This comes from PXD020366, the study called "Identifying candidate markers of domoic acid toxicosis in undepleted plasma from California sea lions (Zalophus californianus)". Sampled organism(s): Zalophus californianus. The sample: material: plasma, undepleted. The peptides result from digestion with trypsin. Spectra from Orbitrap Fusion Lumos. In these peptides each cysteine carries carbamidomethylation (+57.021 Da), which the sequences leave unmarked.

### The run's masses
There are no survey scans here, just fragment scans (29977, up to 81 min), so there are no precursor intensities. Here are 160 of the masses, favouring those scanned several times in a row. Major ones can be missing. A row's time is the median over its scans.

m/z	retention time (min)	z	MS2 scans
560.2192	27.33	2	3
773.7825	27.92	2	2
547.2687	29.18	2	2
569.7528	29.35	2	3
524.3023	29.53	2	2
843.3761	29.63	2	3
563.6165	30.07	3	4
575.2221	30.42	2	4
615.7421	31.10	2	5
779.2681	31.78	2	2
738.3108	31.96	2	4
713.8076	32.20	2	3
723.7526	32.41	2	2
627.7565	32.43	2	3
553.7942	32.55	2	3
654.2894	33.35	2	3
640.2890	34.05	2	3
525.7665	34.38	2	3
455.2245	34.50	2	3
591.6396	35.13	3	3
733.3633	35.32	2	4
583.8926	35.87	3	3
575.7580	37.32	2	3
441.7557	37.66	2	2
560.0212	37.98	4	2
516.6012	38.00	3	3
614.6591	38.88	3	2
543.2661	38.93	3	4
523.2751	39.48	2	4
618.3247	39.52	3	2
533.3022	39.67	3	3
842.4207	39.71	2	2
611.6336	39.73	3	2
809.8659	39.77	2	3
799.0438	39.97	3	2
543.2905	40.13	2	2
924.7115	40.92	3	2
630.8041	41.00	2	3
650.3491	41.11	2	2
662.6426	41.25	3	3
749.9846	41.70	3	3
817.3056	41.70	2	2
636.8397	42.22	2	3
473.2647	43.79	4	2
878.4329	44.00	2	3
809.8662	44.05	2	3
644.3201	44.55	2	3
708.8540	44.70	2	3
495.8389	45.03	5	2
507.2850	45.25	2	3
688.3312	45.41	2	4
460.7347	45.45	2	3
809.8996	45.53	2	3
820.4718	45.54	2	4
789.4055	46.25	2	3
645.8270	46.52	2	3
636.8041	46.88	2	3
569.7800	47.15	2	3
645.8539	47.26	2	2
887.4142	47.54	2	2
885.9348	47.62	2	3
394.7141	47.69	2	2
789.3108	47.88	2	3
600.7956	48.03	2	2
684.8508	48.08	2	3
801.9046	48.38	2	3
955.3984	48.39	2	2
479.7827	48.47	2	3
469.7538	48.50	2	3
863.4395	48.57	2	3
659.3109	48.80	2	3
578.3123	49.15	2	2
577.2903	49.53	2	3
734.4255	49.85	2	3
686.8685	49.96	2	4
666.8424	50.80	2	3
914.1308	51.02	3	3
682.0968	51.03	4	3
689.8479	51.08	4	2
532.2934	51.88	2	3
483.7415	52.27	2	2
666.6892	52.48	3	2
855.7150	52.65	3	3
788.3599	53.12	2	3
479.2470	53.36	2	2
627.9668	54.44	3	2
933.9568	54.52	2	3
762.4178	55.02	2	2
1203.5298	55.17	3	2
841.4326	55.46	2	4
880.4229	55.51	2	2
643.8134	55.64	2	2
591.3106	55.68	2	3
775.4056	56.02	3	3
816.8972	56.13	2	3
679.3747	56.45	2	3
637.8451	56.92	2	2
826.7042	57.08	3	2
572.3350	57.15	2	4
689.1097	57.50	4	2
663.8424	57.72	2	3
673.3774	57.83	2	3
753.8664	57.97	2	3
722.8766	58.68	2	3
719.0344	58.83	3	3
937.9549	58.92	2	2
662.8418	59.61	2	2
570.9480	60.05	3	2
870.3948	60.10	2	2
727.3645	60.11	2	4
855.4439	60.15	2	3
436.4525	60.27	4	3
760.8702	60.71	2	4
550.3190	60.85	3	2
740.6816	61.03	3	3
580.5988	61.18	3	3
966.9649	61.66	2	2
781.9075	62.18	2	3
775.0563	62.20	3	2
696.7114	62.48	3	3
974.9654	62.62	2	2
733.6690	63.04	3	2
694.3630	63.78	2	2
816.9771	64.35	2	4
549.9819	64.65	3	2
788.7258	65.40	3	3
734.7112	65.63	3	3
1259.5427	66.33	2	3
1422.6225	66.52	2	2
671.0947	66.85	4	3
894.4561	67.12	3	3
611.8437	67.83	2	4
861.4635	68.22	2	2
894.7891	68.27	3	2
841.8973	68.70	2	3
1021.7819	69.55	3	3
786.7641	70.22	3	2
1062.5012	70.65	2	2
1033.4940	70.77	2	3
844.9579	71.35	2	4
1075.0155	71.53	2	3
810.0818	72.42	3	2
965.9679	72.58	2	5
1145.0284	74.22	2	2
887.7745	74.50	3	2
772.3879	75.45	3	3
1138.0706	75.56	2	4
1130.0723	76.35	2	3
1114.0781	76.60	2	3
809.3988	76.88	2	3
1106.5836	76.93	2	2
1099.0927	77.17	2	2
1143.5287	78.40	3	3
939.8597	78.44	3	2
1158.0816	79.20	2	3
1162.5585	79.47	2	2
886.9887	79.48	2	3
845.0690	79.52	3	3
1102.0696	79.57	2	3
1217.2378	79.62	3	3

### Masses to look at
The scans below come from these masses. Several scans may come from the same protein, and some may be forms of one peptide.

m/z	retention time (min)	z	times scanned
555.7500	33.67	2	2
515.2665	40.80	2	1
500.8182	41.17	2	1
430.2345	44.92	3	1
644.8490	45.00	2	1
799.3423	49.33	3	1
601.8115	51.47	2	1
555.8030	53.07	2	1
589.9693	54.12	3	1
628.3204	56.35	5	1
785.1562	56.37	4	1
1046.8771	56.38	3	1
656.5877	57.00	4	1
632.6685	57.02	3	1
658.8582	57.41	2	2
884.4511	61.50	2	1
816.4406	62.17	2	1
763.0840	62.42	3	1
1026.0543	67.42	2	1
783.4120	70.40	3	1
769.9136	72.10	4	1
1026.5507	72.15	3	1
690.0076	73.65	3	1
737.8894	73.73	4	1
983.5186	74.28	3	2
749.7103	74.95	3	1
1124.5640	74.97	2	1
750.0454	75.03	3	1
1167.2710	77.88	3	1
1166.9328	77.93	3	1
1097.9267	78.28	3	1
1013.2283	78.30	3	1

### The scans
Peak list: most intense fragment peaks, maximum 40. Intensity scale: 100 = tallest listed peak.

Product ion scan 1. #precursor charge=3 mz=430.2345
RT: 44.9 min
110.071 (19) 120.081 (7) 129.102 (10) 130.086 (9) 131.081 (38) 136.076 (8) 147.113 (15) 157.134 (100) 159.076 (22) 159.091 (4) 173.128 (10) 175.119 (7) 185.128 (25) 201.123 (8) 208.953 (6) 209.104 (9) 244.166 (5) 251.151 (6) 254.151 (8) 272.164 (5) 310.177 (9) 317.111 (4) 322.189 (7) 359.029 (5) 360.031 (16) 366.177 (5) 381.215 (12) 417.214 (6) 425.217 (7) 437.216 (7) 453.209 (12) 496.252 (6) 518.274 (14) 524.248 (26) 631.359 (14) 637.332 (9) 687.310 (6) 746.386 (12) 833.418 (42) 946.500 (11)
Annotation: 147.113 [y1 +K]; 310.177 [y2 +Y]; 381.215 [y3 +A]; 518.274 [y4 +H]; 631.359 [y5 +L]; 746.386 [y6 +D]; 833.418 [y7 +S]; 417.214 [y7 2+]; 946.500 [y8 +L]; 185.128 [b2 +AL]; 272.164 [b3 +S]; 129.102 [y1-H2O]; 130.086 [y1-NH3]; 254.151 [b3-H2O]; 157.134 [a2]; 244.166 [a3]; 131.081 [internal SA-CO]; 159.076 [internal SA]; 173.128 [internal LS-CO]; 201.123 [internal LS]; 209.104 [internal HA]; 251.151 [internal LH]; 322.189 [internal LHA]; 366.177 [internal DLH]; 437.216 [internal DLHA]; 453.209 [internal SDLH]; 110.071 [immonium H]; 136.076 [immonium Y]
Top hit: ALSALSDLHAYK
Assignment confidence: 99%
Source protein: Hemoglobin subunit alpha-1 (LOC113933387, A0A6J2EUE2) (or a close relative)

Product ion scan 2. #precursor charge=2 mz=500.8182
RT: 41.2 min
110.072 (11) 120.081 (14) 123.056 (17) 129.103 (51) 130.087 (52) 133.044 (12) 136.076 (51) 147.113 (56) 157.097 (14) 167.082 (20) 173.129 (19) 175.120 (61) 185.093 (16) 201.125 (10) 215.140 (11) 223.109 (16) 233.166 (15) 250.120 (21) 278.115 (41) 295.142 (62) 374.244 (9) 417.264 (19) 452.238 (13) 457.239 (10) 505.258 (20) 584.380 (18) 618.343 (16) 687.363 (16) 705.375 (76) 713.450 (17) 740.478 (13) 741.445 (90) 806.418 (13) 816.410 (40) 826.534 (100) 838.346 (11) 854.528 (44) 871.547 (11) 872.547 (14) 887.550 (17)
Annotation: 147.113 [y1 +K]; 374.244 [y4 +GGL]; 584.380 [y6 +PL]; 740.478 [y7 +R]; 887.550 [y8 +F]; 417.264 [b3 +LFR]; 741.445 [b7]; 854.528 [b8 +L]; 129.103 [y1-H2O]; 130.087 [y1-NH3]; 233.166 [a2]; 713.450 [a7]; 826.534 [a8]; 120.081 [immonium F]
Top hit: LFRPLGGLK
Assignment confidence: 95%
Source protein: Carboxypeptidase N subunit 2 (CPN2, A0A6J2CIZ2)

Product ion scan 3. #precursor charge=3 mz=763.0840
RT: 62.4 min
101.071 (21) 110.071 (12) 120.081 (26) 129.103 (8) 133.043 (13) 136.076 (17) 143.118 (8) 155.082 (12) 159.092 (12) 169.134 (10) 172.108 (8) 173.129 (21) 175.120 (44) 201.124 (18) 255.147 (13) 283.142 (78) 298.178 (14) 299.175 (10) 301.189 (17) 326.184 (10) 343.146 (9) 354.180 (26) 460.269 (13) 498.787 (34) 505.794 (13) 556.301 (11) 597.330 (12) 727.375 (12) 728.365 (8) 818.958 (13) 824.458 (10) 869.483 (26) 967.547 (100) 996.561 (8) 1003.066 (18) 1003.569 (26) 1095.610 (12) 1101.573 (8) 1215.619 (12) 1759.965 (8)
Annotation: -
Top hit: no reliable match

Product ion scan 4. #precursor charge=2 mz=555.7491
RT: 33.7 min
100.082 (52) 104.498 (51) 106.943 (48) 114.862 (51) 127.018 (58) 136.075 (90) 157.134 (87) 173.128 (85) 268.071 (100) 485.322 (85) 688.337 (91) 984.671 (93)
Annotation: 688.337 [y5]; 136.075 [immonium Y]
Top hit: YVCMLCHK
Assignment confidence: 40%
Source protein: Transcription factor E4F1 (E4F1, A0A6J2EPL2), if the peptide is right

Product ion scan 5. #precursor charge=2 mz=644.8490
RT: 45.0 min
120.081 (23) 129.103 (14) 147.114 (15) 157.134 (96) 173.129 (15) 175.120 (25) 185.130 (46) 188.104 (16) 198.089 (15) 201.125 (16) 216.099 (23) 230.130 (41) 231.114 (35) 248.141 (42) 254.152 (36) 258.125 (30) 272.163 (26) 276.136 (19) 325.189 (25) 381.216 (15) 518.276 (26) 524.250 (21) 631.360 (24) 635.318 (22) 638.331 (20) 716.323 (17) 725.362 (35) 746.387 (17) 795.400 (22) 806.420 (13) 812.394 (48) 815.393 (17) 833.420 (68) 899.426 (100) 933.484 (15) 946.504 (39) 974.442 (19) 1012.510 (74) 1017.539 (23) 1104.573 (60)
Same neutral mass as scan 1, in a different charge state and at about the same time. The peaks in common include that scan's b3, y1, y3, y4, y5, y6, y7 and y8.
Annotation: 147.114 [y1 +K]; 381.216 [y3 +AY]; 518.276 [y4 +H]; 631.360 [y5 +L]; 746.387 [y6 +D]; 833.420 [y7 +S]; 946.504 [y8 +L]; 1017.539 [y9 +A]; 1104.573 [y10 +S]; 185.130 [b2 +AL]; 272.163 [b3 +S]; 129.103 [y1-H2O]; 254.152 [b3-H2O]; 325.189 [b4-H2O]; 157.134 [a2]; 173.129 [internal LS-CO]; 201.125 [internal LS]
Top hit: ALSALSDLHAYK
Assignment confidence: 99%
Source protein: Hemoglobin subunit alpha-1 (LOC113933387, A0A6J2EUE2) (or a close relative)
Likely interfering peptide: QFLSSSTTFNR (2+, m/z 644.32): 175.120 [y1]; 276.136 [b2]; 638.331 [y5]; 725.362 [y6]; 812.394 [y7]; 899.426 [y8]; 1012.510 [y9]

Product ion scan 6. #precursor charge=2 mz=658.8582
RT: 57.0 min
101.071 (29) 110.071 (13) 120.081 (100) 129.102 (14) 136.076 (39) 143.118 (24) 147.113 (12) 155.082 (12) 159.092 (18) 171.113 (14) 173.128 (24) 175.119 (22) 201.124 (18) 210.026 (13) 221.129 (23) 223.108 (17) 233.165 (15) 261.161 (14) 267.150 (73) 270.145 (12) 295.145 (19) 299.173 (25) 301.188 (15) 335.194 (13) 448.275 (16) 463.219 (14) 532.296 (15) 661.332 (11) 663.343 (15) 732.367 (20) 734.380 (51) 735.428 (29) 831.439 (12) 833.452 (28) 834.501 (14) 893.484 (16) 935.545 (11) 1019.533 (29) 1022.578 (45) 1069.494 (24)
Annotation: 147.113 [y1 +K]; 335.194 [y3 +TS]; 448.275 [y4 +L]; 735.428 [y7 +STV]; 834.501 [y8 +V]; 935.545 [y9 +T]; 1022.578 [y10 +S]; 295.145 [b2 +FF]; 129.102 [y1-H2O]; 267.150 [a2]; 120.081 [immonium F]
Top hit: FFSTVSTVLTSK
Assignment confidence: 99%
Source protein: Hemoglobin subunit alpha-1 (LOC113933387, A0A6J2EUE2) (or a close relative)

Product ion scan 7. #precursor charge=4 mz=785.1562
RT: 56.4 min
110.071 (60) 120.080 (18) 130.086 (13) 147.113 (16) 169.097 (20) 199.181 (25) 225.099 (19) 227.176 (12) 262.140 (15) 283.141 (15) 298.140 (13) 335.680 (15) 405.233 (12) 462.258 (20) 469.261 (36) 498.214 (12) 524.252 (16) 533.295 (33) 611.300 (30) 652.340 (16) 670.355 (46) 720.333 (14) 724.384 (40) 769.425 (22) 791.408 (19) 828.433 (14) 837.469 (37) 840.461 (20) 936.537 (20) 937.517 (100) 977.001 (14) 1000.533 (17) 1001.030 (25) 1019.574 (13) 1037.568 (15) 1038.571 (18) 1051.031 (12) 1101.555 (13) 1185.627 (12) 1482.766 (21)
Annotation: 147.113 [y1 +K]; 262.140 [y2 +D]; 462.258 [y4 +SL]; 533.295 [y5 +A]; 670.355 [y6 +H]; 335.680 [y6 2+]; 769.425 [y7 +V]; 840.461 [y8 +A]; 937.517 [y9 +P]; 469.261 [y9 2+]; 1038.571 [y10 +T]; 1185.627 [y11 +F]; 1482.766 [y14 +PAE]; 1051.031 [y19 2+]; 1101.555 [y20 2+ +T]; 227.176 [b2 +LL]; 611.300 [b5 +SHC]; 724.384 [b6 +L]; 837.469 [b7 +L]; 936.537 [b8 +V]; 828.433 [b14 2+]; 977.001 [b17 2+ +PAE]; 130.086 [y1-NH3]; 652.340 [y6-H2O]; 1019.574 [b9-H2O]; 199.181 [a2]; 169.097 [internal PA]; 225.099 [internal SH]; 298.140 [internal PAE]; 498.214 [internal LSHC]; 110.071 [immonium H]; 120.080 [immonium F]
Top hit: LLSHCLLVTLACHHPAEFTPAVHASLDK
Assignment confidence: 99%
Source protein: Hemoglobin subunit alpha-1 (LOC113933387, A0A6J2EUE2) (or a close relative)

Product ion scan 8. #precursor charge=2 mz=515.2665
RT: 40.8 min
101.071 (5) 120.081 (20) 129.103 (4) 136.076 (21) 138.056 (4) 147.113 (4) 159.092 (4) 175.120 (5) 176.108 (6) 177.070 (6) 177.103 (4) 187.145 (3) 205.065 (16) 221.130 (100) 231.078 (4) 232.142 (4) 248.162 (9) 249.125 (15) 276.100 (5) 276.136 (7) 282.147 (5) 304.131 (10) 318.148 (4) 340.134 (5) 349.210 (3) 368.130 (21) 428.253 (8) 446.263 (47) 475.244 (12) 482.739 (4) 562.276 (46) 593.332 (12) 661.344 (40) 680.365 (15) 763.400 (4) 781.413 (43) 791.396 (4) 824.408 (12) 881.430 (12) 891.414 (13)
Annotation: 147.113 [y1 +K]; 248.162 [y2 +T]; 349.210 [y3 +T]; 446.263 [y4 +P]; 593.332 [y5 +F]; 680.365 [y6 +S]; 781.413 [y7 +T]; 249.125 [b2 +TF]; 129.103 [y1-H2O]; 428.253 [y4-H2O]; 763.400 [y7-H2O]; 221.130 [a2]; 120.081 [immonium F]
Top hit: TFTSFPTTK
Assignment confidence: 99%
Source protein: Hemoglobin subunit alpha-1 (LOC113933387, A0A6J2EUE2) (or a close relative)
Likely interfering peptide: M(+15.99)GYVSGWGR (2+, m/z 514.73): 175.120 [y1]; 205.065 [b2]; 232.142 [y2]; 368.130 [b3]; 475.244 [y4]; 562.276 [y5]; 661.344 [y6]; 824.408 [y7]; 881.430 [y8]

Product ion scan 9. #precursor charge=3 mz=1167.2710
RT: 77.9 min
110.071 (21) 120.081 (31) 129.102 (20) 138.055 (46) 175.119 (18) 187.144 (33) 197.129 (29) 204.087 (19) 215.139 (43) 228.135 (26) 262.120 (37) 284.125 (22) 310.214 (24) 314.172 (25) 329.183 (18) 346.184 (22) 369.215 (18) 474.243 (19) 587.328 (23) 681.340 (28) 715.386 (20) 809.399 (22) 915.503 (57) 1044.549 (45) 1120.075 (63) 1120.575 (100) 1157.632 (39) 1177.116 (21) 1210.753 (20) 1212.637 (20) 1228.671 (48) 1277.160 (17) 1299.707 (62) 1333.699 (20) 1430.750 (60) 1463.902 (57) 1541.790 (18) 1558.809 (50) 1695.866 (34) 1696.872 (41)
Annotation: 175.119 [y1 +R]; 346.184 [y3 +GN]; 474.243 [y4 +Q]; 587.328 [y5 +L]; 715.386 [y6 +Q]; 915.503 [y8 +SL]; 1044.549 [y9 +E]; 1157.632 [y10 +L]; 1228.671 [y11 +A]; 1299.707 [y12 +A]; 1430.750 [y13 +M]; 1558.809 [y14 +Q]; 1695.866 [y15 +H]; 1120.075 [y20 2+]; 215.139 [b2 +LT]; 1541.790 [y14-NH3]; 197.129 [b2-H2O]; 310.214 [b3-H2O]; 187.144 [a2]; 228.135 [internal LN]; 262.120 [internal NF]; 284.125 [internal PEG]; 314.172 [internal LEA]; 329.183 [internal TLN]; 681.340 [internal PEGLFH]; 110.071 [immonium H]; 120.081 [immonium F]; 1120.575 [y20 2+ isotope]; 1696.872 [y15 isotope]
Top hit: LTLNFNMLEALPEGLFHQMAALESLQLQGNR selected as M+1
Assignment confidence: 95%
Source protein: Carboxypeptidase N subunit 2 (CPN2, A0A6J2CIZ2)

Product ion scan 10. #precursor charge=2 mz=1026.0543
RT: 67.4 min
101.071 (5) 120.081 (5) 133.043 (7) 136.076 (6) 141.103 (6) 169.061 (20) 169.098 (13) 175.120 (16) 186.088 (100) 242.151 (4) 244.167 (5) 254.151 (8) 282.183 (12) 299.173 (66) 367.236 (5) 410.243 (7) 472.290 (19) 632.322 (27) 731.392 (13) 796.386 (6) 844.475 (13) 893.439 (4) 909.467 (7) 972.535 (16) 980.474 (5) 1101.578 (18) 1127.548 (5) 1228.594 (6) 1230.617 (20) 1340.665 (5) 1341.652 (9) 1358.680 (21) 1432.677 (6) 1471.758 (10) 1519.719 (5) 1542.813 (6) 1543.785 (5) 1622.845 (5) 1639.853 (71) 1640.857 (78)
Annotation: 175.120 [y1 +R]; 472.290 [y4 +PVT]; 632.322 [y5 +C]; 731.392 [y6 +V]; 844.475 [y7 +L]; 972.535 [y8 +Q]; 1101.578 [y9 +E]; 1230.617 [y10 +E]; 1358.680 [y11 +Q]; 1471.758 [y12 +L]; 1542.813 [y13 +A]; 1639.853 [y14 +P]; 186.088 [b2 +GQ]; 299.173 [b3 +L]; 1340.665 [y11-H2O]; 1341.652 [y11-NH3]; 169.061 [b2-NH3]; 141.103 [internal PA-CO]; 169.098 [internal PA]; 242.151 [internal QL]; 282.183 [internal LPA]; 410.243 [internal PALQ]; 101.071 [immonium Q]; 133.043 [immonium C(cam)]; 1640.857 [y14 isotope]
Top hit: GQLLPALQEEQLVCPVTR
Assignment confidence: 99%
Source protein: Carboxypeptidase N subunit 2 (CPN2, A0A6J2CIZ2)

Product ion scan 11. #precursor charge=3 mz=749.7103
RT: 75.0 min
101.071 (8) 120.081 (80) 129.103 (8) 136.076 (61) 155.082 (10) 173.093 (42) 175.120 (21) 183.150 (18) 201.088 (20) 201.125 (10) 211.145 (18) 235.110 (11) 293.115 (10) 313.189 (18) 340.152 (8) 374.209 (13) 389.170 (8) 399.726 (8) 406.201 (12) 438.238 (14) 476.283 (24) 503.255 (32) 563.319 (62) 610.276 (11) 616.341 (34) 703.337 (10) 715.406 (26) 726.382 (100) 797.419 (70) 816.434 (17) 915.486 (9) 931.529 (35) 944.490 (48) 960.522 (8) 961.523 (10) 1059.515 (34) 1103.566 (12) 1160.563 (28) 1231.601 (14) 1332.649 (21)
Annotation: 175.120 [y1 +R]; 476.283 [y4 +STI]; 563.319 [y5 +S]; 726.382 [y6 +Y]; 797.419 [y7 +A]; 944.490 [y8 +F]; 1059.515 [y9 +D]; 1160.563 [y10 +T]; 1231.601 [y11 +A]; 1332.649 [y12 +T]; 201.088 [b2 +AE]; 703.337 [b6]; 915.486 [b8 +LV]; 173.093 [a2]; 183.150 [internal PL-CO]; 201.125 [internal VT]; 211.145 [internal PL]; 235.110 [internal AY]; 293.115 [internal YE]; 374.209 [internal PLY]; 389.170 [internal TATD]; 406.201 [internal LYE]; 503.255 [internal EPLY]; 616.341 [internal PLYEL]; 715.406 [internal PLYELV]; 120.081 [immonium F]; 136.076 [immonium Y]
Top hit: AEPLYELVTATDFAYSSTIR
Assignment confidence: 99%
Source protein: Complement component C8 beta chain (C8B, A0A6J2C621)

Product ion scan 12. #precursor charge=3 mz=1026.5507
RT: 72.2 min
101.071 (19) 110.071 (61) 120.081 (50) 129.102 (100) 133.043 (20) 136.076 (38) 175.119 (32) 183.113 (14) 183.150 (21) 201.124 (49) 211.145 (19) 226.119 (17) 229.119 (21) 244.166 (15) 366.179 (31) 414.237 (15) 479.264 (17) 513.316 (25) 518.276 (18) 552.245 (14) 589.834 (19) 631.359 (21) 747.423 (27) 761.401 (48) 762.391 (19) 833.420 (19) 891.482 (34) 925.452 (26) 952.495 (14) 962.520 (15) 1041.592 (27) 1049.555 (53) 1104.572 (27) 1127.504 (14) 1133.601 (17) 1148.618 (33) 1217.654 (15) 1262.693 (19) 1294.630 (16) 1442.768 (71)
Annotation: 518.276 [y4]; 631.359 [y5 +L]; 833.420 [y7 +SD]; 1104.572 [y10 +SAL]; 1217.654 [y11 +L]; 1442.768 [y14 +PGA]; 414.237 [b4]; 1041.592 [b11]; 589.834 [b12 2+ +H]; 761.401 [b15 2+ +IDD]; 129.102 [y1-H2O]; 211.145 [b2-NH3]; 226.119 [internal PGA]; 366.179 [internal HID]; 110.071 [immonium H]; 136.076 [immonium Y]
Top hit: KVADALTTAVAHIDDLPGALSALSDLHAYK selected as M+1
Assignment confidence: 90%
Source protein: a variant or close relative of Hemoglobin subunit alpha-1 (LOC113933387, A0A6J2EUE2)

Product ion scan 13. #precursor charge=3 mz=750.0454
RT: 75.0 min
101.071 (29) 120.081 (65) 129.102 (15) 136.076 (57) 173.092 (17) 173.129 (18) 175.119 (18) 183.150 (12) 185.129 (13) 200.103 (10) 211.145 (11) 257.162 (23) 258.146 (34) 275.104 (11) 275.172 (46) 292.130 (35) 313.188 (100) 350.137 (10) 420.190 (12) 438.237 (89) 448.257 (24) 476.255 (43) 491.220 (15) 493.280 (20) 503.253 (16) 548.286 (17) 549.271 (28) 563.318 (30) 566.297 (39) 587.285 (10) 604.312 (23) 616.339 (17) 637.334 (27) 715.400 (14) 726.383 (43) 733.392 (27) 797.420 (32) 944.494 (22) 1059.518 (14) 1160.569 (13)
Annotation: 175.119 [y1 +R]; 563.318 [y5]; 726.383 [y6 +Y]; 797.420 [y7 +A]; 944.494 [y8 +F]; 1059.518 [y9 +D]; 1160.569 [y10 +T]; 173.092 [a2]; 503.253 [internal EPLY]; 616.339 [internal PLYEL]; 120.081 [immonium F]; 136.076 [immonium Y]
Top hit: AEPLYELVTATDFAYSSTIR selected as M+1
Assignment confidence: 90%
Source protein: Complement component C8 beta chain (C8B, A0A6J2C621)

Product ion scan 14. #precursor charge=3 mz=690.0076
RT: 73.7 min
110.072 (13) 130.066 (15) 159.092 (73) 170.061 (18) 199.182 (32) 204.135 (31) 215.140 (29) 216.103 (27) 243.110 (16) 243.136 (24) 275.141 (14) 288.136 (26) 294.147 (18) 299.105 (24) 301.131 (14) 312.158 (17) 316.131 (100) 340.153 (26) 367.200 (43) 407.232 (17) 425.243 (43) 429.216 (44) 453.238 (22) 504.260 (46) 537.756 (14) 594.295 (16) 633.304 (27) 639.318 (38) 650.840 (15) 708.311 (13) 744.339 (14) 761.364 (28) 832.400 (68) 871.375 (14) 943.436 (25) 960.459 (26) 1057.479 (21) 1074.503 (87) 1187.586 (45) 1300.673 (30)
Annotation: 761.364 [y7]; 832.400 [y8 +A]; 960.459 [y9 +Q]; 639.318 [b7]; 744.339 [y7-NH3]; 943.436 [y9-NH3]
Top hit: (-17.03)-QADKGGVQQRGQAPEDVSSK
Assignment confidence: 60%
Source protein: Zinc finger protein 469 (ZNF469, A0A6J2EWF0), if the peptide is right

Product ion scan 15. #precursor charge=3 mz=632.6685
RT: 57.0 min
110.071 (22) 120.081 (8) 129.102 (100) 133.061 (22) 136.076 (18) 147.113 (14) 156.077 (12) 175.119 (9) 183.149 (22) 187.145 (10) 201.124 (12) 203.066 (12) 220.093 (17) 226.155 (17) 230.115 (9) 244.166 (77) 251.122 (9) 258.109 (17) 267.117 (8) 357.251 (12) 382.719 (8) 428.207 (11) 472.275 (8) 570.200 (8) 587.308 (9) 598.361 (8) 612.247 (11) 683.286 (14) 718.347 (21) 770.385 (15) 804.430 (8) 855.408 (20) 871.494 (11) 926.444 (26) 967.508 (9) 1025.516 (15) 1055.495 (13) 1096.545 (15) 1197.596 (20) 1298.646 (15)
Annotation: 147.113 [y1 +K]; 244.166 [y2 +P]; 357.251 [y3 +L]; 472.275 [y4 +D]; 587.308 [y5 +D]; 718.347 [y6 +M]; 855.408 [y7 +H]; 428.207 [y7 2+]; 926.444 [y8 +A]; 1025.516 [y9 +V]; 1096.545 [y10 +A]; 1197.596 [y11 +T]; 1298.646 [y12 +T]; 598.361 [b6]; 871.494 [b9 +TTA]; 770.385 [b15 2+]; 129.102 [y1-H2O]; 226.155 [y2-H2O]; 258.109 [internal ADA]; 110.071 [immonium H]
Top hit: KVADALTTAVAHMDDLPK
Assignment confidence: 99%
Source protein: Hemoglobin subunit alpha-1 (LOC113933387, A0A6J2EUE2) (or a close relative)

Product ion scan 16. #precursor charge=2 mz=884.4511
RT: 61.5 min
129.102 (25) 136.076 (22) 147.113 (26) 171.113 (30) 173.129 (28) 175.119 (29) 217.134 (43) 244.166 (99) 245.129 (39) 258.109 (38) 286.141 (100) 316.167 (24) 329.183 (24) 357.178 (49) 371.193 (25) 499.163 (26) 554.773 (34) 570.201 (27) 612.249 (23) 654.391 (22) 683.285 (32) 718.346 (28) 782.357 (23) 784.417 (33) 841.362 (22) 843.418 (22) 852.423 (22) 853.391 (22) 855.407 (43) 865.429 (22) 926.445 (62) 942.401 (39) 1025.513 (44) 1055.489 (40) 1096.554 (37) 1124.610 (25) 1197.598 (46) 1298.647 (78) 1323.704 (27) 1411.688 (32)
Relative to scan 15, the neutral mass is about 128.10 Da lighter. The peaks in common include that scan's y2, y6, y7, y8, y9, y10, y11 and y12.
Annotation: 147.113 [y1 +K]; 244.166 [y2 +P]; 718.346 [y6]; 855.407 [y7 +H]; 926.445 [y8 +A]; 1025.513 [y9 +V]; 1096.554 [y10 +A]; 1197.598 [y11 +T]; 1298.647 [y12 +T]; 171.113 [b2 +VA]; 286.141 [b3 +D]; 357.178 [b4 +A]; 129.102 [y1-H2O]; 329.183 [a4]; 258.109 [internal ADA]; 371.193 [internal ADAL]; 499.163 [internal HMDD]
Top hit: VADALTTAVAHMDDLPK
Assignment confidence: 99%
Source protein: Hemoglobin subunit alpha-1 (LOC113933387, A0A6J2EUE2) (or a close relative)

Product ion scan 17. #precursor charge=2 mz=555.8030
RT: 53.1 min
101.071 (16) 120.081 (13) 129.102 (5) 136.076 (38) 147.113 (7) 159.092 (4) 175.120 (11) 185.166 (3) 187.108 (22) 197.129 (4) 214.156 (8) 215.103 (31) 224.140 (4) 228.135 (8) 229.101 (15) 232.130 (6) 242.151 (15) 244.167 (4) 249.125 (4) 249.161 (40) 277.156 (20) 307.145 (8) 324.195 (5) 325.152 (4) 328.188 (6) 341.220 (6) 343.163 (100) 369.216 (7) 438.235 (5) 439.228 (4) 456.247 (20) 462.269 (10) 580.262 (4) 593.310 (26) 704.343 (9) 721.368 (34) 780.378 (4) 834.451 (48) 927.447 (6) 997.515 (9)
Annotation: 175.120 [y1 +R]; 462.269 [y4 +SSL]; 593.310 [y5 +M]; 721.368 [y6 +Q]; 834.451 [y7 +L]; 997.515 [y8 +Y]; 277.156 [b2 +LY]; 704.343 [y6-NH3]; 249.161 [a2]; 214.156 [internal LQ-CO]; 242.151 [internal LQ]; 101.071 [immonium Q]; 136.076 [immonium Y]
Top hit: LYLQMSSLR
Assignment confidence: 99%

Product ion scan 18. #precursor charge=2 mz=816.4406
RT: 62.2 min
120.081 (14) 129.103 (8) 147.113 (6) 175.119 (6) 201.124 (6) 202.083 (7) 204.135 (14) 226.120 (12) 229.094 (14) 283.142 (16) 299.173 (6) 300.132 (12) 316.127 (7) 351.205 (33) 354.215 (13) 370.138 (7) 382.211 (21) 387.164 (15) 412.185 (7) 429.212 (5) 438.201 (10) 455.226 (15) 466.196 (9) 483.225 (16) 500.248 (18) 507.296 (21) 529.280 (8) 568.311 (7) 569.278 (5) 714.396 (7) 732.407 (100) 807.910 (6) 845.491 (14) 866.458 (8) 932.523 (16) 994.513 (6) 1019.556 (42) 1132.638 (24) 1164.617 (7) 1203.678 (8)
Annotation: 147.113 [y1 +K]; 204.135 [y2 +G]; 351.205 [y3 +F]; 507.296 [y5 +GV]; 732.407 [y7 +PQ]; 845.491 [y8 +L]; 932.523 [y9 +S]; 1019.556 [y10 +S]; 1132.638 [y11 +L]; 1203.678 [y12 +A]; 201.124 [b2 +LS]; 429.212 [b4 +NN]; 500.248 [b5 +A]; 129.103 [y1-H2O]; 412.185 [b4-NH3]; 483.225 [b5-NH3]; 202.083 [internal SN]; 226.120 [internal PQ]; 229.094 [internal NN]; 283.142 [internal PQG]; 299.173 [internal NAL]; 300.132 [internal NNA]; 316.127 [internal SNN]; 382.211 [internal PQGV]; 387.164 [internal SNNA]; 529.280 [internal PQGVF]; 120.081 [immonium F]
Top hit: LSNNALSSLPQGVFGK
Assignment confidence: 99%
Source protein: Carboxypeptidase N subunit 2 (CPN2, A0A6J2CIZ2)

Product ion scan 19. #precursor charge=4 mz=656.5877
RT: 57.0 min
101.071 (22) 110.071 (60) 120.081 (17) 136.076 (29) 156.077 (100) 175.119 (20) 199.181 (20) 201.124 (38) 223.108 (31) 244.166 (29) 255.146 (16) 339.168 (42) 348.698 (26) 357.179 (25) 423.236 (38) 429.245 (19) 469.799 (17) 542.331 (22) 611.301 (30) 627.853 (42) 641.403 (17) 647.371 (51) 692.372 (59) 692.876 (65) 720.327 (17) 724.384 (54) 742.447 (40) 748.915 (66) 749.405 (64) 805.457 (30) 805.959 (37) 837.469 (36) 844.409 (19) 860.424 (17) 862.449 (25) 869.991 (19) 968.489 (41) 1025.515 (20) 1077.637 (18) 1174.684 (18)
Compared with scan 7, this peptide measures about 514.27 Da lighter. Recurring here: that scan's b5, b6 and b7. Moved by the same mass, divided by the ion's charge: scan 7's y6 to 156.077 (y1 here), y7 to 255.146 (y2 here), y9 to 423.236 (y4 here), y14 to 968.489 (y9 here), y20 2+ to 844.409 (y15 2+ here).
Annotation: 156.077 [y1 +H]; 255.146 [y2 +V]; 423.236 [y4 +PA]; 968.489 [y9]; 844.409 [y15 2+]; 611.301 [b5]; 724.384 [b6 +L]; 837.469 [b7 +L]; 199.181 [a2]; 110.071 [immonium H]; 120.081 [immonium F]
Top hit: LLSHCLLVTLACHHPAEFTPAVH
Assignment confidence: 90%
Source protein: Hemoglobin subunit alpha-1 (LOC113933387, A0A6J2EUE2) (or a close relative)

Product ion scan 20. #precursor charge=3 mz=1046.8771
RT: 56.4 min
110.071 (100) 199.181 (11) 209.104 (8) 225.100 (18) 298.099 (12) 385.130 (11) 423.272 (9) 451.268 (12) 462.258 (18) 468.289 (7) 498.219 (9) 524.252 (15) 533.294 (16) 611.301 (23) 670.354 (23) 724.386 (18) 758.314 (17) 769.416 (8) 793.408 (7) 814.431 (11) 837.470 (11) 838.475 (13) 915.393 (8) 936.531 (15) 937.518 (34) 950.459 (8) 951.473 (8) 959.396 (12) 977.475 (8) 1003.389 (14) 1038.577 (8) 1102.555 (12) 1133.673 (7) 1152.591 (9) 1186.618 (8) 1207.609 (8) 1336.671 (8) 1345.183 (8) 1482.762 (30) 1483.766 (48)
Annotation: 462.258 [y4]; 533.294 [y5 +A]; 670.354 [y6 +H]; 769.416 [y7 +V]; 937.518 [y9 +PA]; 1038.577 [y10 +T]; 1482.762 [y14]; 1207.609 [y22 2+]; 451.268 [b4]; 611.301 [b5 +C]; 724.386 [b6 +L]; 837.470 [b7 +L]; 936.531 [b8 +V]; 950.459 [y17-NH3 2+]; 199.181 [a2]; 423.272 [a4]; 209.104 [internal HA]; 225.100 [internal SH]; 298.099 [internal HC]; 385.130 [internal SHC]; 110.071 [immonium H]; 838.475 [b7 isotope]; 1483.766 [y14 isotope]
Top hit: LLSHCLLVTLACHHPAEFTPAVHASLDK selected as M+1
Assignment confidence: 90%
Source protein: Hemoglobin subunit alpha-1 (LOC113933387, A0A6J2EUE2) (or a close relative)

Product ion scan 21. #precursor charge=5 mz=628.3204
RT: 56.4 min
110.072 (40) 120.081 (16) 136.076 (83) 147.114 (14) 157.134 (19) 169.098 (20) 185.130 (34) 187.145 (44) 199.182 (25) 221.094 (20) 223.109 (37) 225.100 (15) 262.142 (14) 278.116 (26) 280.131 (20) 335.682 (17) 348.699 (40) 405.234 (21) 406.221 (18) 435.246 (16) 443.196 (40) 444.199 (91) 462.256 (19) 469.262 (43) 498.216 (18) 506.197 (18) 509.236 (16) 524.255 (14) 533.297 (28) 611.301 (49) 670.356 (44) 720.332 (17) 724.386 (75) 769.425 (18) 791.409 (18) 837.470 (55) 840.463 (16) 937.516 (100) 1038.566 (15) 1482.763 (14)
Same neutral mass as scan 7, in a different charge state and at about the same time. The peaks in common include that scan's y6, y6 2+, y7, y8, y9, y9 2+, y10 and y14.
Annotation: 147.114 [y1 +K]; 262.142 [y2 +D]; 462.256 [y4 +SL]; 533.297 [y5 +A]; 670.356 [y6 +H]; 335.682 [y6 2+]; 769.425 [y7 +V]; 840.463 [y8 +A]; 937.516 [y9 +P]; 469.262 [y9 2+]; 1038.566 [y10 +T]; 1482.763 [y14]; 611.301 [b5]; 724.386 [b6 +L]; 837.470 [b7 +L]; 199.182 [a2]; 157.134 [internal LA-CO]; 169.098 [internal PA]; 185.130 [internal LA]; 225.100 [internal SH]; 498.216 [internal LSHC]; 506.197 [internal ACHH]; 110.072 [immonium H]; 120.081 [immonium F]
Top hit: LLSHCLLVTLACHHPAEFTPAVHASLDK
Assignment confidence: 90%
Source protein: Hemoglobin subunit alpha-1 (LOC113933387, A0A6J2EUE2) (or a close relative)

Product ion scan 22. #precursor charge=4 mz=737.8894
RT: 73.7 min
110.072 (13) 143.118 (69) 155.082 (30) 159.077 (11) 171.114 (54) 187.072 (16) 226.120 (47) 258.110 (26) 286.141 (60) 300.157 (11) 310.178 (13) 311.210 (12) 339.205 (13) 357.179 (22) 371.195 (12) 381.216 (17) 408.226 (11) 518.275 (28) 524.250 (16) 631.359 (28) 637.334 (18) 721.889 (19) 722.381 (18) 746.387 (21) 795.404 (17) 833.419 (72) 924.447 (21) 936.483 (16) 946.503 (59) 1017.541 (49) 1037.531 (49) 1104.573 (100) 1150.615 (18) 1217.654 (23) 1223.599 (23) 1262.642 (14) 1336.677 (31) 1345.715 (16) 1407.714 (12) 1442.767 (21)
Compared with scan 5, this peptide measures about 1659.85 Da heavier. The peaks in common include that scan's y3, y4, y5, y6, y7, y8, y9 and y10.
Annotation: 310.178 [y2 +YK]; 381.216 [y3 +A]; 518.275 [y4 +H]; 631.359 [y5 +L]; 746.387 [y6 +D]; 833.419 [y7 +S]; 946.503 [y8 +L]; 1017.541 [y9 +A]; 1104.573 [y10 +S]; 1217.654 [y11 +L]; 1345.715 [y13 +GA]; 1442.767 [y14 +P]; 721.889 [y14 2+]; 171.114 [b2 +VA]; 286.141 [b3 +D]; 357.179 [b4 +A]; 143.118 [a2]; 155.082 [internal PG]; 159.077 [internal SA]; 187.072 [internal AD]; 226.120 [internal PGA]; 258.110 [internal ADA]; 300.157 [internal DAL]; 339.205 [internal LPGA]; 371.195 [internal ADAL]; 110.072 [immonium H]
Top hit: VADALTTAVAHIDDLPGALSALSDLHAYK
Assignment confidence: 99%
Source protein: a variant or close relative of Hemoglobin subunit alpha-1 (LOC113933387, A0A6J2EUE2)

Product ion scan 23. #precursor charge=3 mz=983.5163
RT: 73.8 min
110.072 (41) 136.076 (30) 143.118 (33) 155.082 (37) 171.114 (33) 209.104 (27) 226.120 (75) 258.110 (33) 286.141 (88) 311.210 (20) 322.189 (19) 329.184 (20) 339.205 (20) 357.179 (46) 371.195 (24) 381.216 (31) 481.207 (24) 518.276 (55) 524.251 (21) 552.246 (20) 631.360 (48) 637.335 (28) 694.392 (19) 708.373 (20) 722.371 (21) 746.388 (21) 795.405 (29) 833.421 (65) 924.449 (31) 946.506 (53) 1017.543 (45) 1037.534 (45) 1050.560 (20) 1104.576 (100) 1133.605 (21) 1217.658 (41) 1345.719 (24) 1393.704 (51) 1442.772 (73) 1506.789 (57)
The same neutral mass as scan 22, at another charge and at about the same time. The peaks in common include that scan's y6, y7, y8, y9, y10, y11, y13 and y14.
Annotation: 381.216 [y3 +AYK]; 518.276 [y4 +H]; 631.360 [y5 +L]; 746.388 [y6 +D]; 833.421 [y7 +S]; 946.506 [y8 +L]; 1017.543 [y9 +A]; 1104.576 [y10 +S]; 1217.658 [y11 +L]; 1345.719 [y13 +GA]; 1442.772 [y14 +P]; 171.114 [b2 +VA]; 286.141 [b3 +D]; 357.179 [b4 +A]; 1050.560 [b11]; 1393.704 [b14 +IDD]; 1506.789 [b15 +L]; 143.118 [a2]; 329.184 [a4]; 155.082 [internal PG]; 209.104 [internal AH]; 226.120 [internal PGA]; 258.110 [internal ADA]; 322.189 [internal AHI]; 339.205 [internal LPGA]; 371.195 [internal ADAL]; 481.207 [internal HIDD]; 110.072 [immonium H]; 136.076 [immonium Y]
Top hit: VADALTTAVAHIDDLPGALSALSDLHAYK
Assignment confidence: 99%
Source protein: a variant or close relative of Hemoglobin subunit alpha-1 (LOC113933387, A0A6J2EUE2)

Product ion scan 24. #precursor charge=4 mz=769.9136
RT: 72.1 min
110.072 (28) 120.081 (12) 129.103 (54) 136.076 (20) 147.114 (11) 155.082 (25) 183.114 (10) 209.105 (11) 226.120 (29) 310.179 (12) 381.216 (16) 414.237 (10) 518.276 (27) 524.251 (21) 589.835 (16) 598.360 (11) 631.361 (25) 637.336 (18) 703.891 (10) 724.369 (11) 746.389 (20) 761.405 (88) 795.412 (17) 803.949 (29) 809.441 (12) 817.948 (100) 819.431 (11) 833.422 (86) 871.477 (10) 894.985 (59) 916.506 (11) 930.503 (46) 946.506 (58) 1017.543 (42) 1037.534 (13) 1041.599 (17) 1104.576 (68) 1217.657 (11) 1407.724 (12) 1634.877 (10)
Against scan 22, the neutral mass is about 128.10 Da heavier. The peaks in common include scan 22's y4, y5, y6, y7, y8, y9, y10 and y11. Shifted by that mass: scan 22's b3 to 414.237 (b4 here).
Annotation: 147.114 [y1 +K]; 310.179 [y2 +Y]; 381.216 [y3 +A]; 518.276 [y4 +H]; 631.361 [y5 +L]; 746.389 [y6 +D]; 833.422 [y7 +S]; 946.506 [y8 +L]; 1017.543 [y9 +A]; 1104.576 [y10 +S]; 1217.657 [y11 +L]; 414.237 [b4]; 598.360 [b6 +AL]; 1041.599 [b11]; 589.835 [b12 2+ +H]; 703.891 [b14 2+ +ID]; 761.405 [b15 2+ +D]; 1634.877 [b16 +L]; 817.948 [b16 2+]; 894.985 [b18 2+ +PG]; 930.503 [b19 2+ +A]; 129.103 [y1-H2O]; 809.441 [b16-NH3 2+]; 155.082 [internal PG]; 209.105 [internal AH]; 226.120 [internal PGA]; 110.072 [immonium H]; 136.076 [immonium Y]
Top hit: KVADALTTAVAHIDDLPGALSALSDLHAYK
Assignment confidence: 99%
Source protein: a variant or close relative of Hemoglobin subunit alpha-1 (LOC113933387, A0A6J2EUE2)

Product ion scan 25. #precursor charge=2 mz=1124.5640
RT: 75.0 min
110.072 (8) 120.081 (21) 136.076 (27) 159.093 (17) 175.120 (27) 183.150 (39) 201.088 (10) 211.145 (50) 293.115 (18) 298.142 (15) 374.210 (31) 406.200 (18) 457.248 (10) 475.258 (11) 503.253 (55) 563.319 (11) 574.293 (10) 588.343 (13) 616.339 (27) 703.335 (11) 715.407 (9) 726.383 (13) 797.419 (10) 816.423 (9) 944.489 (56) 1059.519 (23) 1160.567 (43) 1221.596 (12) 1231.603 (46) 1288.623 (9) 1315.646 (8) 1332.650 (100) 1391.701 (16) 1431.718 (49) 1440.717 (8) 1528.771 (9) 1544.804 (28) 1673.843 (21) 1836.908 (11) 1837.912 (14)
Annotation: 175.120 [y1 +R]; 563.319 [y5]; 726.383 [y6 +Y]; 797.419 [y7 +A]; 944.489 [y8 +F]; 1059.519 [y9 +D]; 1160.567 [y10 +T]; 1231.603 [y11 +A]; 1332.650 [y12 +T]; 1431.718 [y13 +V]; 1544.804 [y14 +L]; 1673.843 [y15 +E]; 1836.908 [y16 +Y]; 201.088 [b2 +AE]; 298.142 [b3 +P]; 574.293 [b5 +LY]; 703.335 [b6 +E]; 816.423 [b7 +L]; 183.150 [internal PL-CO]; 211.145 [internal PL]; 293.115 [internal YE]; 374.210 [internal PLY]; 406.200 [internal LYE]; 503.253 [internal EPLY]; 616.339 [internal PLYEL]; 715.407 [internal PLYELV]; 120.081 [immonium F]; 136.076 [immonium Y]; 1837.912 [y16 isotope]
Top hit: AEPLYELVTATDFAYSSTIR selected as M+1
Assignment confidence: 99%
Source protein: Complement component C8 beta chain (C8B, A0A6J2C621)

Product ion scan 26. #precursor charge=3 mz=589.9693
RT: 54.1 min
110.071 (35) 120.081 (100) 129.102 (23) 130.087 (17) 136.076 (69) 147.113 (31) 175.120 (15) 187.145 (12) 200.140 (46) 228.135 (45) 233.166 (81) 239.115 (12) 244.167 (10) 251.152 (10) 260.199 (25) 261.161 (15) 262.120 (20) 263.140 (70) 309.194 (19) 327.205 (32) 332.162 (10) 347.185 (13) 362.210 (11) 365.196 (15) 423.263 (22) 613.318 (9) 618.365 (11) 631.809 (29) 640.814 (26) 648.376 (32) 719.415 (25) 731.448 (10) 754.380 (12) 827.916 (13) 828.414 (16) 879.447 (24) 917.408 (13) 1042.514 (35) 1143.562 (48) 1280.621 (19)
Annotation: 147.113 [y1 +K]; 260.199 [y2 +L]; 423.263 [y3 +Y]; 648.376 [y6 +GPA]; 719.415 [y7 +A]; 879.447 [y8 +C]; 1042.514 [y9 +Y]; 1143.562 [y10 +T]; 1280.621 [y11 +H]; 640.814 [y11 2+]; 754.380 [y13 2+ +NI]; 827.916 [y14 2+ +F]; 261.161 [b2 +LF]; 129.102 [y1-H2O]; 130.087 [y1-NH3]; 631.809 [y11-H2O 2+]; 233.166 [a2]; 200.140 [internal NI-CO]; 228.135 [internal NI]; 239.115 [internal HT]; 251.152 [internal IH]; 262.120 [internal FN]; 332.162 [internal PAY]; 365.196 [internal NIH]; 110.071 [immonium H]; 120.081 [immonium F]; 136.076 [immonium Y]; 828.414 [y14 2+ isotope]
Top hit: LFNIHTYCAGPAYLK
Assignment confidence: 99%
Source protein: Carboxypeptidase N subunit 2 (CPN2, A0A6J2CIZ2)

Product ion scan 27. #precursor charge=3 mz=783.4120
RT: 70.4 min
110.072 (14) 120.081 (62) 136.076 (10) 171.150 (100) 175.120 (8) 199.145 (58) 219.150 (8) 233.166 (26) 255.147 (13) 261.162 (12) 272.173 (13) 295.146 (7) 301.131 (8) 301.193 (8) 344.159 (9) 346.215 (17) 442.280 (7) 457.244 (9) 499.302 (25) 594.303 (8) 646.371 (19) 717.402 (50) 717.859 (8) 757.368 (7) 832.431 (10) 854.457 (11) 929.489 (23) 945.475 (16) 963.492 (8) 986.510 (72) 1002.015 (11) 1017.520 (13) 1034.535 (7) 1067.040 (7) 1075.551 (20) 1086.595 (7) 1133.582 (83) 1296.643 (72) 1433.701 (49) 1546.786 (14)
Annotation: 175.120 [y1 +R]; 272.173 [y2 +P]; 442.280 [y4 +GL]; 499.302 [y5 +G]; 646.371 [y6 +F]; 717.402 [y7 +A]; 832.431 [y8 +D]; 929.489 [y9 +P]; 986.510 [y10 +G]; 1133.582 [y11 +F]; 1296.643 [y12 +Y]; 1433.701 [y13 +H]; 1546.786 [y14 +L]; 945.475 [y17 2+ +NTQ]; 1002.015 [y18 2+ +L]; 1075.551 [y19 2+ +F]; 199.145 [b2 +VV]; 346.215 [b3 +F]; 255.147 [y2-NH3]; 1067.040 [y19-NH3 2+]; 171.150 [a2]; 233.166 [internal FL-CO]; 261.162 [internal FL]; 301.131 [internal HY]; 344.159 [internal NTQ]; 457.244 [internal LNTQ]; 110.072 [immonium H]; 120.081 [immonium F]; 136.076 [immonium Y]
Top hit: VVFLNTQLHYFGPDAFGGLPR
Assignment confidence: 99%
Source protein: Carboxypeptidase N subunit 2 (CPN2, A0A6J2CIZ2)

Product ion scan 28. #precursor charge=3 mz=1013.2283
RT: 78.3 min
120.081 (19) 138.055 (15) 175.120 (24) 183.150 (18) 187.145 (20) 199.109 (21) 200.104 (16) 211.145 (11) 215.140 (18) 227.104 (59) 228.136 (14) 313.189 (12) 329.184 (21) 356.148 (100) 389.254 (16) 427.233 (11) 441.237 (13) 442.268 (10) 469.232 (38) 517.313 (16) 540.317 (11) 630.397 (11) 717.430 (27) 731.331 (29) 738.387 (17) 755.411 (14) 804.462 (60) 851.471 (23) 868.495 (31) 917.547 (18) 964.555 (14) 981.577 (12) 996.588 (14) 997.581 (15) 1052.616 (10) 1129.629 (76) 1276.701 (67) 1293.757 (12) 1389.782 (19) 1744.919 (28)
Annotation: 175.120 [y1 +R]; 389.254 [y3 +TL]; 517.313 [y4 +Q]; 630.397 [y5 +L]; 717.430 [y6 +S]; 804.462 [y7 +S]; 917.547 [y8 +L]; 1129.629 [y10 +DP]; 1276.701 [y11 +F]; 1389.782 [y12 +L]; 1744.919 [y15 +PEE]; 215.140 [b2 +TL]; 329.184 [b3 +N]; 442.268 [b4 +L]; 755.411 [b7 +AQN]; 868.495 [b8 +L]; 981.577 [b9 +L]; 1052.616 [b10 +A]; 1293.757 [b12 +QL]; 996.588 [y9-H2O]; 997.581 [y9-NH3]; 738.387 [b7-NH3]; 851.471 [b8-NH3]; 964.555 [b9-NH3]; 187.145 [a2]; 183.150 [internal LP-CO]; 199.109 [internal PE-CO]; 200.104 [internal AQ]; 211.145 [internal LP]; 227.104 [internal PE]; 228.136 [internal LN]; 313.189 [internal LAQ]; 356.148 [internal PEE]; 427.233 [internal NLAQ]; 469.232 [internal LPEE]; 731.331 [internal PEELFD]; 120.081 [immonium F]
Top hit: TLNLAQNLLAQLPEELFDPLSSLQTLR
Assignment confidence: 99%
Source protein: Carboxypeptidase N subunit 2 (CPN2, A0A6J2CIZ2)

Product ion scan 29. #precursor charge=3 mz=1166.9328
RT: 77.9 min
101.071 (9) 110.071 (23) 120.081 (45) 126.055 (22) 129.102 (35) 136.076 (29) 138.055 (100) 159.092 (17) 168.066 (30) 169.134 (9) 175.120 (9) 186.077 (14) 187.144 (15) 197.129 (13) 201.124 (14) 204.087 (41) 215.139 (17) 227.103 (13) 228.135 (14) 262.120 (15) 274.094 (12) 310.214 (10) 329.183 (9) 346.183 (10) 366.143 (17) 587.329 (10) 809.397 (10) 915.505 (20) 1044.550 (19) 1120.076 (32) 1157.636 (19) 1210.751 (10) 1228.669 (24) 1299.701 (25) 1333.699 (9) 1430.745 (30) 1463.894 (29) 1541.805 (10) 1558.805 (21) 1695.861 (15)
Annotation: 175.120 [y1 +R]; 346.183 [y3 +GN]; 587.329 [y5 +LQ]; 915.505 [y8 +SLQ]; 1044.550 [y9 +E]; 1157.636 [y10 +L]; 1228.669 [y11 +A]; 1299.701 [y12 +A]; 1430.745 [y13 +M]; 1558.805 [y14 +Q]; 1695.861 [y15 +H]; 1120.076 [y20 2+]; 215.139 [b2 +LT]; 197.129 [b2-H2O]; 310.214 [b3-H2O]; 187.144 [a2]; 201.124 [internal SL]; 227.103 [internal PE]; 228.135 [internal LN]; 262.120 [internal NF]; 329.183 [internal TLN]; 101.071 [immonium Q]; 110.071 [immonium H]; 120.081 [immonium F]
Top hit: LTLNFNMLEALPEGLFHQMAALESLQLQGNR
Assignment confidence: 90%
Source protein: Carboxypeptidase N subunit 2 (CPN2, A0A6J2CIZ2)

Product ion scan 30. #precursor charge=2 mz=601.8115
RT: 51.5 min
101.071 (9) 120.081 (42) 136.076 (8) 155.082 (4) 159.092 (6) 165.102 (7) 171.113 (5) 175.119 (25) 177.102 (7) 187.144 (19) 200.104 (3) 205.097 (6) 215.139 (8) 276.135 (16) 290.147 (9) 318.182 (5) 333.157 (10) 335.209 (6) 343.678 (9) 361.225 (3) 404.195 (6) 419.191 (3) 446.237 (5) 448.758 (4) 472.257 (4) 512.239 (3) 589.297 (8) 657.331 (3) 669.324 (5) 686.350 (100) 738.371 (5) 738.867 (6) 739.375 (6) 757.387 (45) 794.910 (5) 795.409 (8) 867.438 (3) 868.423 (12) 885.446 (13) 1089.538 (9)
Annotation: 175.119 [y1 +R]; 290.147 [y2 +D]; 419.191 [y3 +E]; 589.297 [y5 +GL]; 686.350 [y6 +P]; 343.678 [y6 2+]; 757.387 [y7 +A]; 885.446 [y8 +Q]; 1089.538 [y10 +GF]; 171.113 [b2 +LG]; 318.182 [b3 +F]; 446.237 [b4 +Q]; 669.324 [y6-NH3]; 739.375 [y7-H2O]; 867.438 [y8-H2O]; 868.423 [y8-NH3]; 155.082 [internal PG]; 177.102 [internal GF-CO]; 200.104 [internal QA]; 205.097 [internal GF]; 276.135 [internal FQ]; 333.157 [internal GFQ]; 404.195 [internal GFQA]; 512.239 [internal PGLED]; 101.071 [immonium Q]; 120.081 [immonium F]
Top hit: LGFQAPGLEDR
Assignment confidence: 99%
Source protein: Carboxypeptidase N subunit 2 (CPN2, A0A6J2CIZ2)

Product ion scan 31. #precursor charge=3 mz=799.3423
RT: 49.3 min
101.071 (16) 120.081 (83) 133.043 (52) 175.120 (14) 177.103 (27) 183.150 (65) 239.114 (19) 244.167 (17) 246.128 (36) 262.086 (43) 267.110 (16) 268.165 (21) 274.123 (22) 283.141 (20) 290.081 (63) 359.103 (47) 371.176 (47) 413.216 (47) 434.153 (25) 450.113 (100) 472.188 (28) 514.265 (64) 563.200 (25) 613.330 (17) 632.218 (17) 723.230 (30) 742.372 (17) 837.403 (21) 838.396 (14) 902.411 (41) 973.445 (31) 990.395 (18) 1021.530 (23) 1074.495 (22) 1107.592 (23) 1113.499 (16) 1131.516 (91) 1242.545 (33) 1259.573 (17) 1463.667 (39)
Annotation: 413.216 [y3 +HEK]; 514.265 [y4 +T]; 613.330 [y5 +V]; 742.372 [y6 +E]; 902.411 [y7 +C]; 973.445 [y8 +A]; 1074.495 [y9 +T]; 1131.516 [y10 +G]; 1259.573 [y11 +Q]; 1463.667 [y13 +GF]; 837.403 [y15 2+ +PI]; 290.081 [b2 +CE]; 450.113 [b3 +C]; 563.200 [b4 +I]; 723.230 [b5 +C]; 990.395 [b8 +PIG]; 1113.499 [y10-H2O]; 1242.545 [y11-NH3]; 133.043 [a1]; 262.086 [a2]; 239.114 [internal TH]; 246.128 [internal CI-CO]; 267.110 [internal HE]; 268.165 [internal PIG]; 274.123 [internal CI]; 371.176 [internal ICP]; 434.153 [internal CIC]; 101.071 [immonium Q]; 120.081 [immonium F]
Top hit: CECICPIGFQGTACEVTHEK
Assignment confidence: 99%
Source protein: Complement component C8 beta chain (C8B, A0A6J2C621)

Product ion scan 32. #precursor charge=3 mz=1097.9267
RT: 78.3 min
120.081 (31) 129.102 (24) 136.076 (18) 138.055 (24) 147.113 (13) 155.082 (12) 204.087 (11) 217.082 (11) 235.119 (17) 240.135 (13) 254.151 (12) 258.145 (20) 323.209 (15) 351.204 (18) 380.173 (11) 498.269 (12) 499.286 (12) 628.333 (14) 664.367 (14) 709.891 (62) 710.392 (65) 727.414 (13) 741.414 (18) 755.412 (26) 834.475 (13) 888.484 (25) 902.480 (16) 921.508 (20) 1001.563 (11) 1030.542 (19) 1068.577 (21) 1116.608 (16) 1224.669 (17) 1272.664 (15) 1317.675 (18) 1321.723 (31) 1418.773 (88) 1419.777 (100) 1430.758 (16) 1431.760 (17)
Annotation: 147.113 [y1 +K]; 664.367 [y5]; 834.475 [y7 +GL]; 921.508 [y8 +S]; 1068.577 [y9 +F]; 1224.669 [y11 +GV]; 1321.723 [y12 +P]; 1418.773 [y13 +P]; 709.891 [y13 2+]; 258.145 [b3 +LGS]; 499.286 [b5 +LQ]; 628.333 [b6 +E]; 741.414 [b7 +L]; 888.484 [b8 +F]; 1001.563 [b9 +L]; 1116.608 [b10 +D]; 1317.675 [b12 +SN]; 1430.758 [b13 +L]; 129.102 [y1-H2O]; 240.135 [b3-H2O]; 155.082 [internal PG]; 217.082 [internal SE]; 254.151 [internal PGV]; 351.204 [internal PPGV]; 120.081 [immonium F]; 710.392 [y13 2+ isotope]; 1419.777 [y13 isotope]; 1431.760 [b13 isotope]
Top hit: LGSLQELFLDSNLISELPPGVFSGLFQLEK selected as M+1
Assignment confidence: 99%
Source protein: Carboxypeptidase N subunit 2 (CPN2, A0A6J2CIZ2)

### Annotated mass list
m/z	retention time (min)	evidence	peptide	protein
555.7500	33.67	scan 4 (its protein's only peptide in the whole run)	YVCMLCHK (only a guess)	E4F1, if the peptide is right (rests on one peptide)
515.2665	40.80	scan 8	TFTSFPTTK	Hemoglobin subunit alpha-1 (A0A6J2EUE2) (or a close relative)
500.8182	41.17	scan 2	LFRPLGGLK	CPN2
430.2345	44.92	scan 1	ALSALSDLHAYK	Hemoglobin subunit alpha-1 (A0A6J2EUE2) (or a close relative)
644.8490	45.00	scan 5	ALSALSDLHAYK	Hemoglobin subunit alpha-1 (A0A6J2EUE2) (or a close relative)
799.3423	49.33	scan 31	CECICPIGFQGTACEVTHEK	C8B
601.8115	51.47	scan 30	LGFQAPGLEDR	CPN2
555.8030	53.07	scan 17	LYLQMSSLR	-
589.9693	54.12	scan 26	LFNIHTYCAGPAYLK	CPN2
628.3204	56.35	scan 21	LLSHCLLVTLACHHPAEFTPAVHASLDK	Hemoglobin subunit alpha-1 (A0A6J2EUE2) (or a close relative)
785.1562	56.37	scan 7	LLSHCLLVTLACHHPAEFTPAVHASLDK	Hemoglobin subunit alpha-1 (A0A6J2EUE2) (or a close relative)
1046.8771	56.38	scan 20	LLSHCLLVTLACHHPAEFTPAVHASLDK selected as M+1	Hemoglobin subunit alpha-1 (A0A6J2EUE2) (or a close relative)
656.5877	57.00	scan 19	LLSHCLLVTLACHHPAEFTPAVH	Hemoglobin subunit alpha-1 (A0A6J2EUE2) (or a close relative)
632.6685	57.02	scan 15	KVADALTTAVAHMDDLPK	Hemoglobin subunit alpha-1 (A0A6J2EUE2) (or a close relative)
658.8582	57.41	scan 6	FFSTVSTVLTSK	Hemoglobin subunit alpha-1 (A0A6J2EUE2) (or a close relative)
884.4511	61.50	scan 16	VADALTTAVAHMDDLPK	Hemoglobin subunit alpha-1 (A0A6J2EUE2) (or a close relative)
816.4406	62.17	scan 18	LSNNALSSLPQGVFGK	CPN2
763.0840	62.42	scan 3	unknown	-
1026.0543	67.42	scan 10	GQLLPALQEEQLVCPVTR	CPN2
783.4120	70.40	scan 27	VVFLNTQLHYFGPDAFGGLPR	CPN2
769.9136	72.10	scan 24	KVADALTTAVAHIDDLPGALSALSDLHAYK	a variant or close relative of Hemoglobin subunit alpha-1 (A0A6J2EUE2)
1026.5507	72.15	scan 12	KVADALTTAVAHIDDLPGALSALSDLHAYK selected as M+1	a variant or close relative of Hemoglobin subunit alpha-1 (A0A6J2EUE2)
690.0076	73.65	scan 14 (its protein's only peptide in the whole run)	(-17.03)-QADKGGVQQRGQAPEDVSSK (uncertain)	ZNF469, if the peptide is right (rests on one peptide)
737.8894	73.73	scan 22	VADALTTAVAHIDDLPGALSALSDLHAYK	a variant or close relative of Hemoglobin subunit alpha-1 (A0A6J2EUE2)
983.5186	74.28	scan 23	VADALTTAVAHIDDLPGALSALSDLHAYK	a variant or close relative of Hemoglobin subunit alpha-1 (A0A6J2EUE2)
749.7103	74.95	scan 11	AEPLYELVTATDFAYSSTIR	C8B
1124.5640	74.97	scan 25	AEPLYELVTATDFAYSSTIR selected as M+1	C8B
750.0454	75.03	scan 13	AEPLYELVTATDFAYSSTIR selected as M+1	C8B
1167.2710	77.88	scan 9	LTLNFNMLEALPEGLFHQMAALESLQLQGNR selected as M+1	CPN2
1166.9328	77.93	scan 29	LTLNFNMLEALPEGLFHQMAALESLQLQGNR	CPN2
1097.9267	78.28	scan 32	LGSLQELFLDSNLISELPPGVFSGLFQLEK selected as M+1	CPN2
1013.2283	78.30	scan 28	TLNLAQNLLAQLPEELFDPLSSLQTLR	CPN2

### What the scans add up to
- Scans 1, 5, 6, 7, 8, 12, 15, 16, 19, 20, 21, 22, 23 and 24: 9 peptides of Hemoglobin subunit alpha-1 (LOC113933387, A0A6J2EUE2) or of its close relatives.
- Scans 2, 9, 10, 18, 26, 27, 28, 29, 30 and 32: 9 peptides of Carboxypeptidase N subunit 2 (CPN2, A0A6J2CIZ2). These scans cover residues 78-98, 126-156, 164-245, 417-449 and 452-462 of its 547 residues.
- Scans 11, 13, 25 and 31: 2 peptides of Complement component C8 beta chain (C8B, A0A6J2C621). These scans cover residues 467-486 and 521-540 of its 590 residues.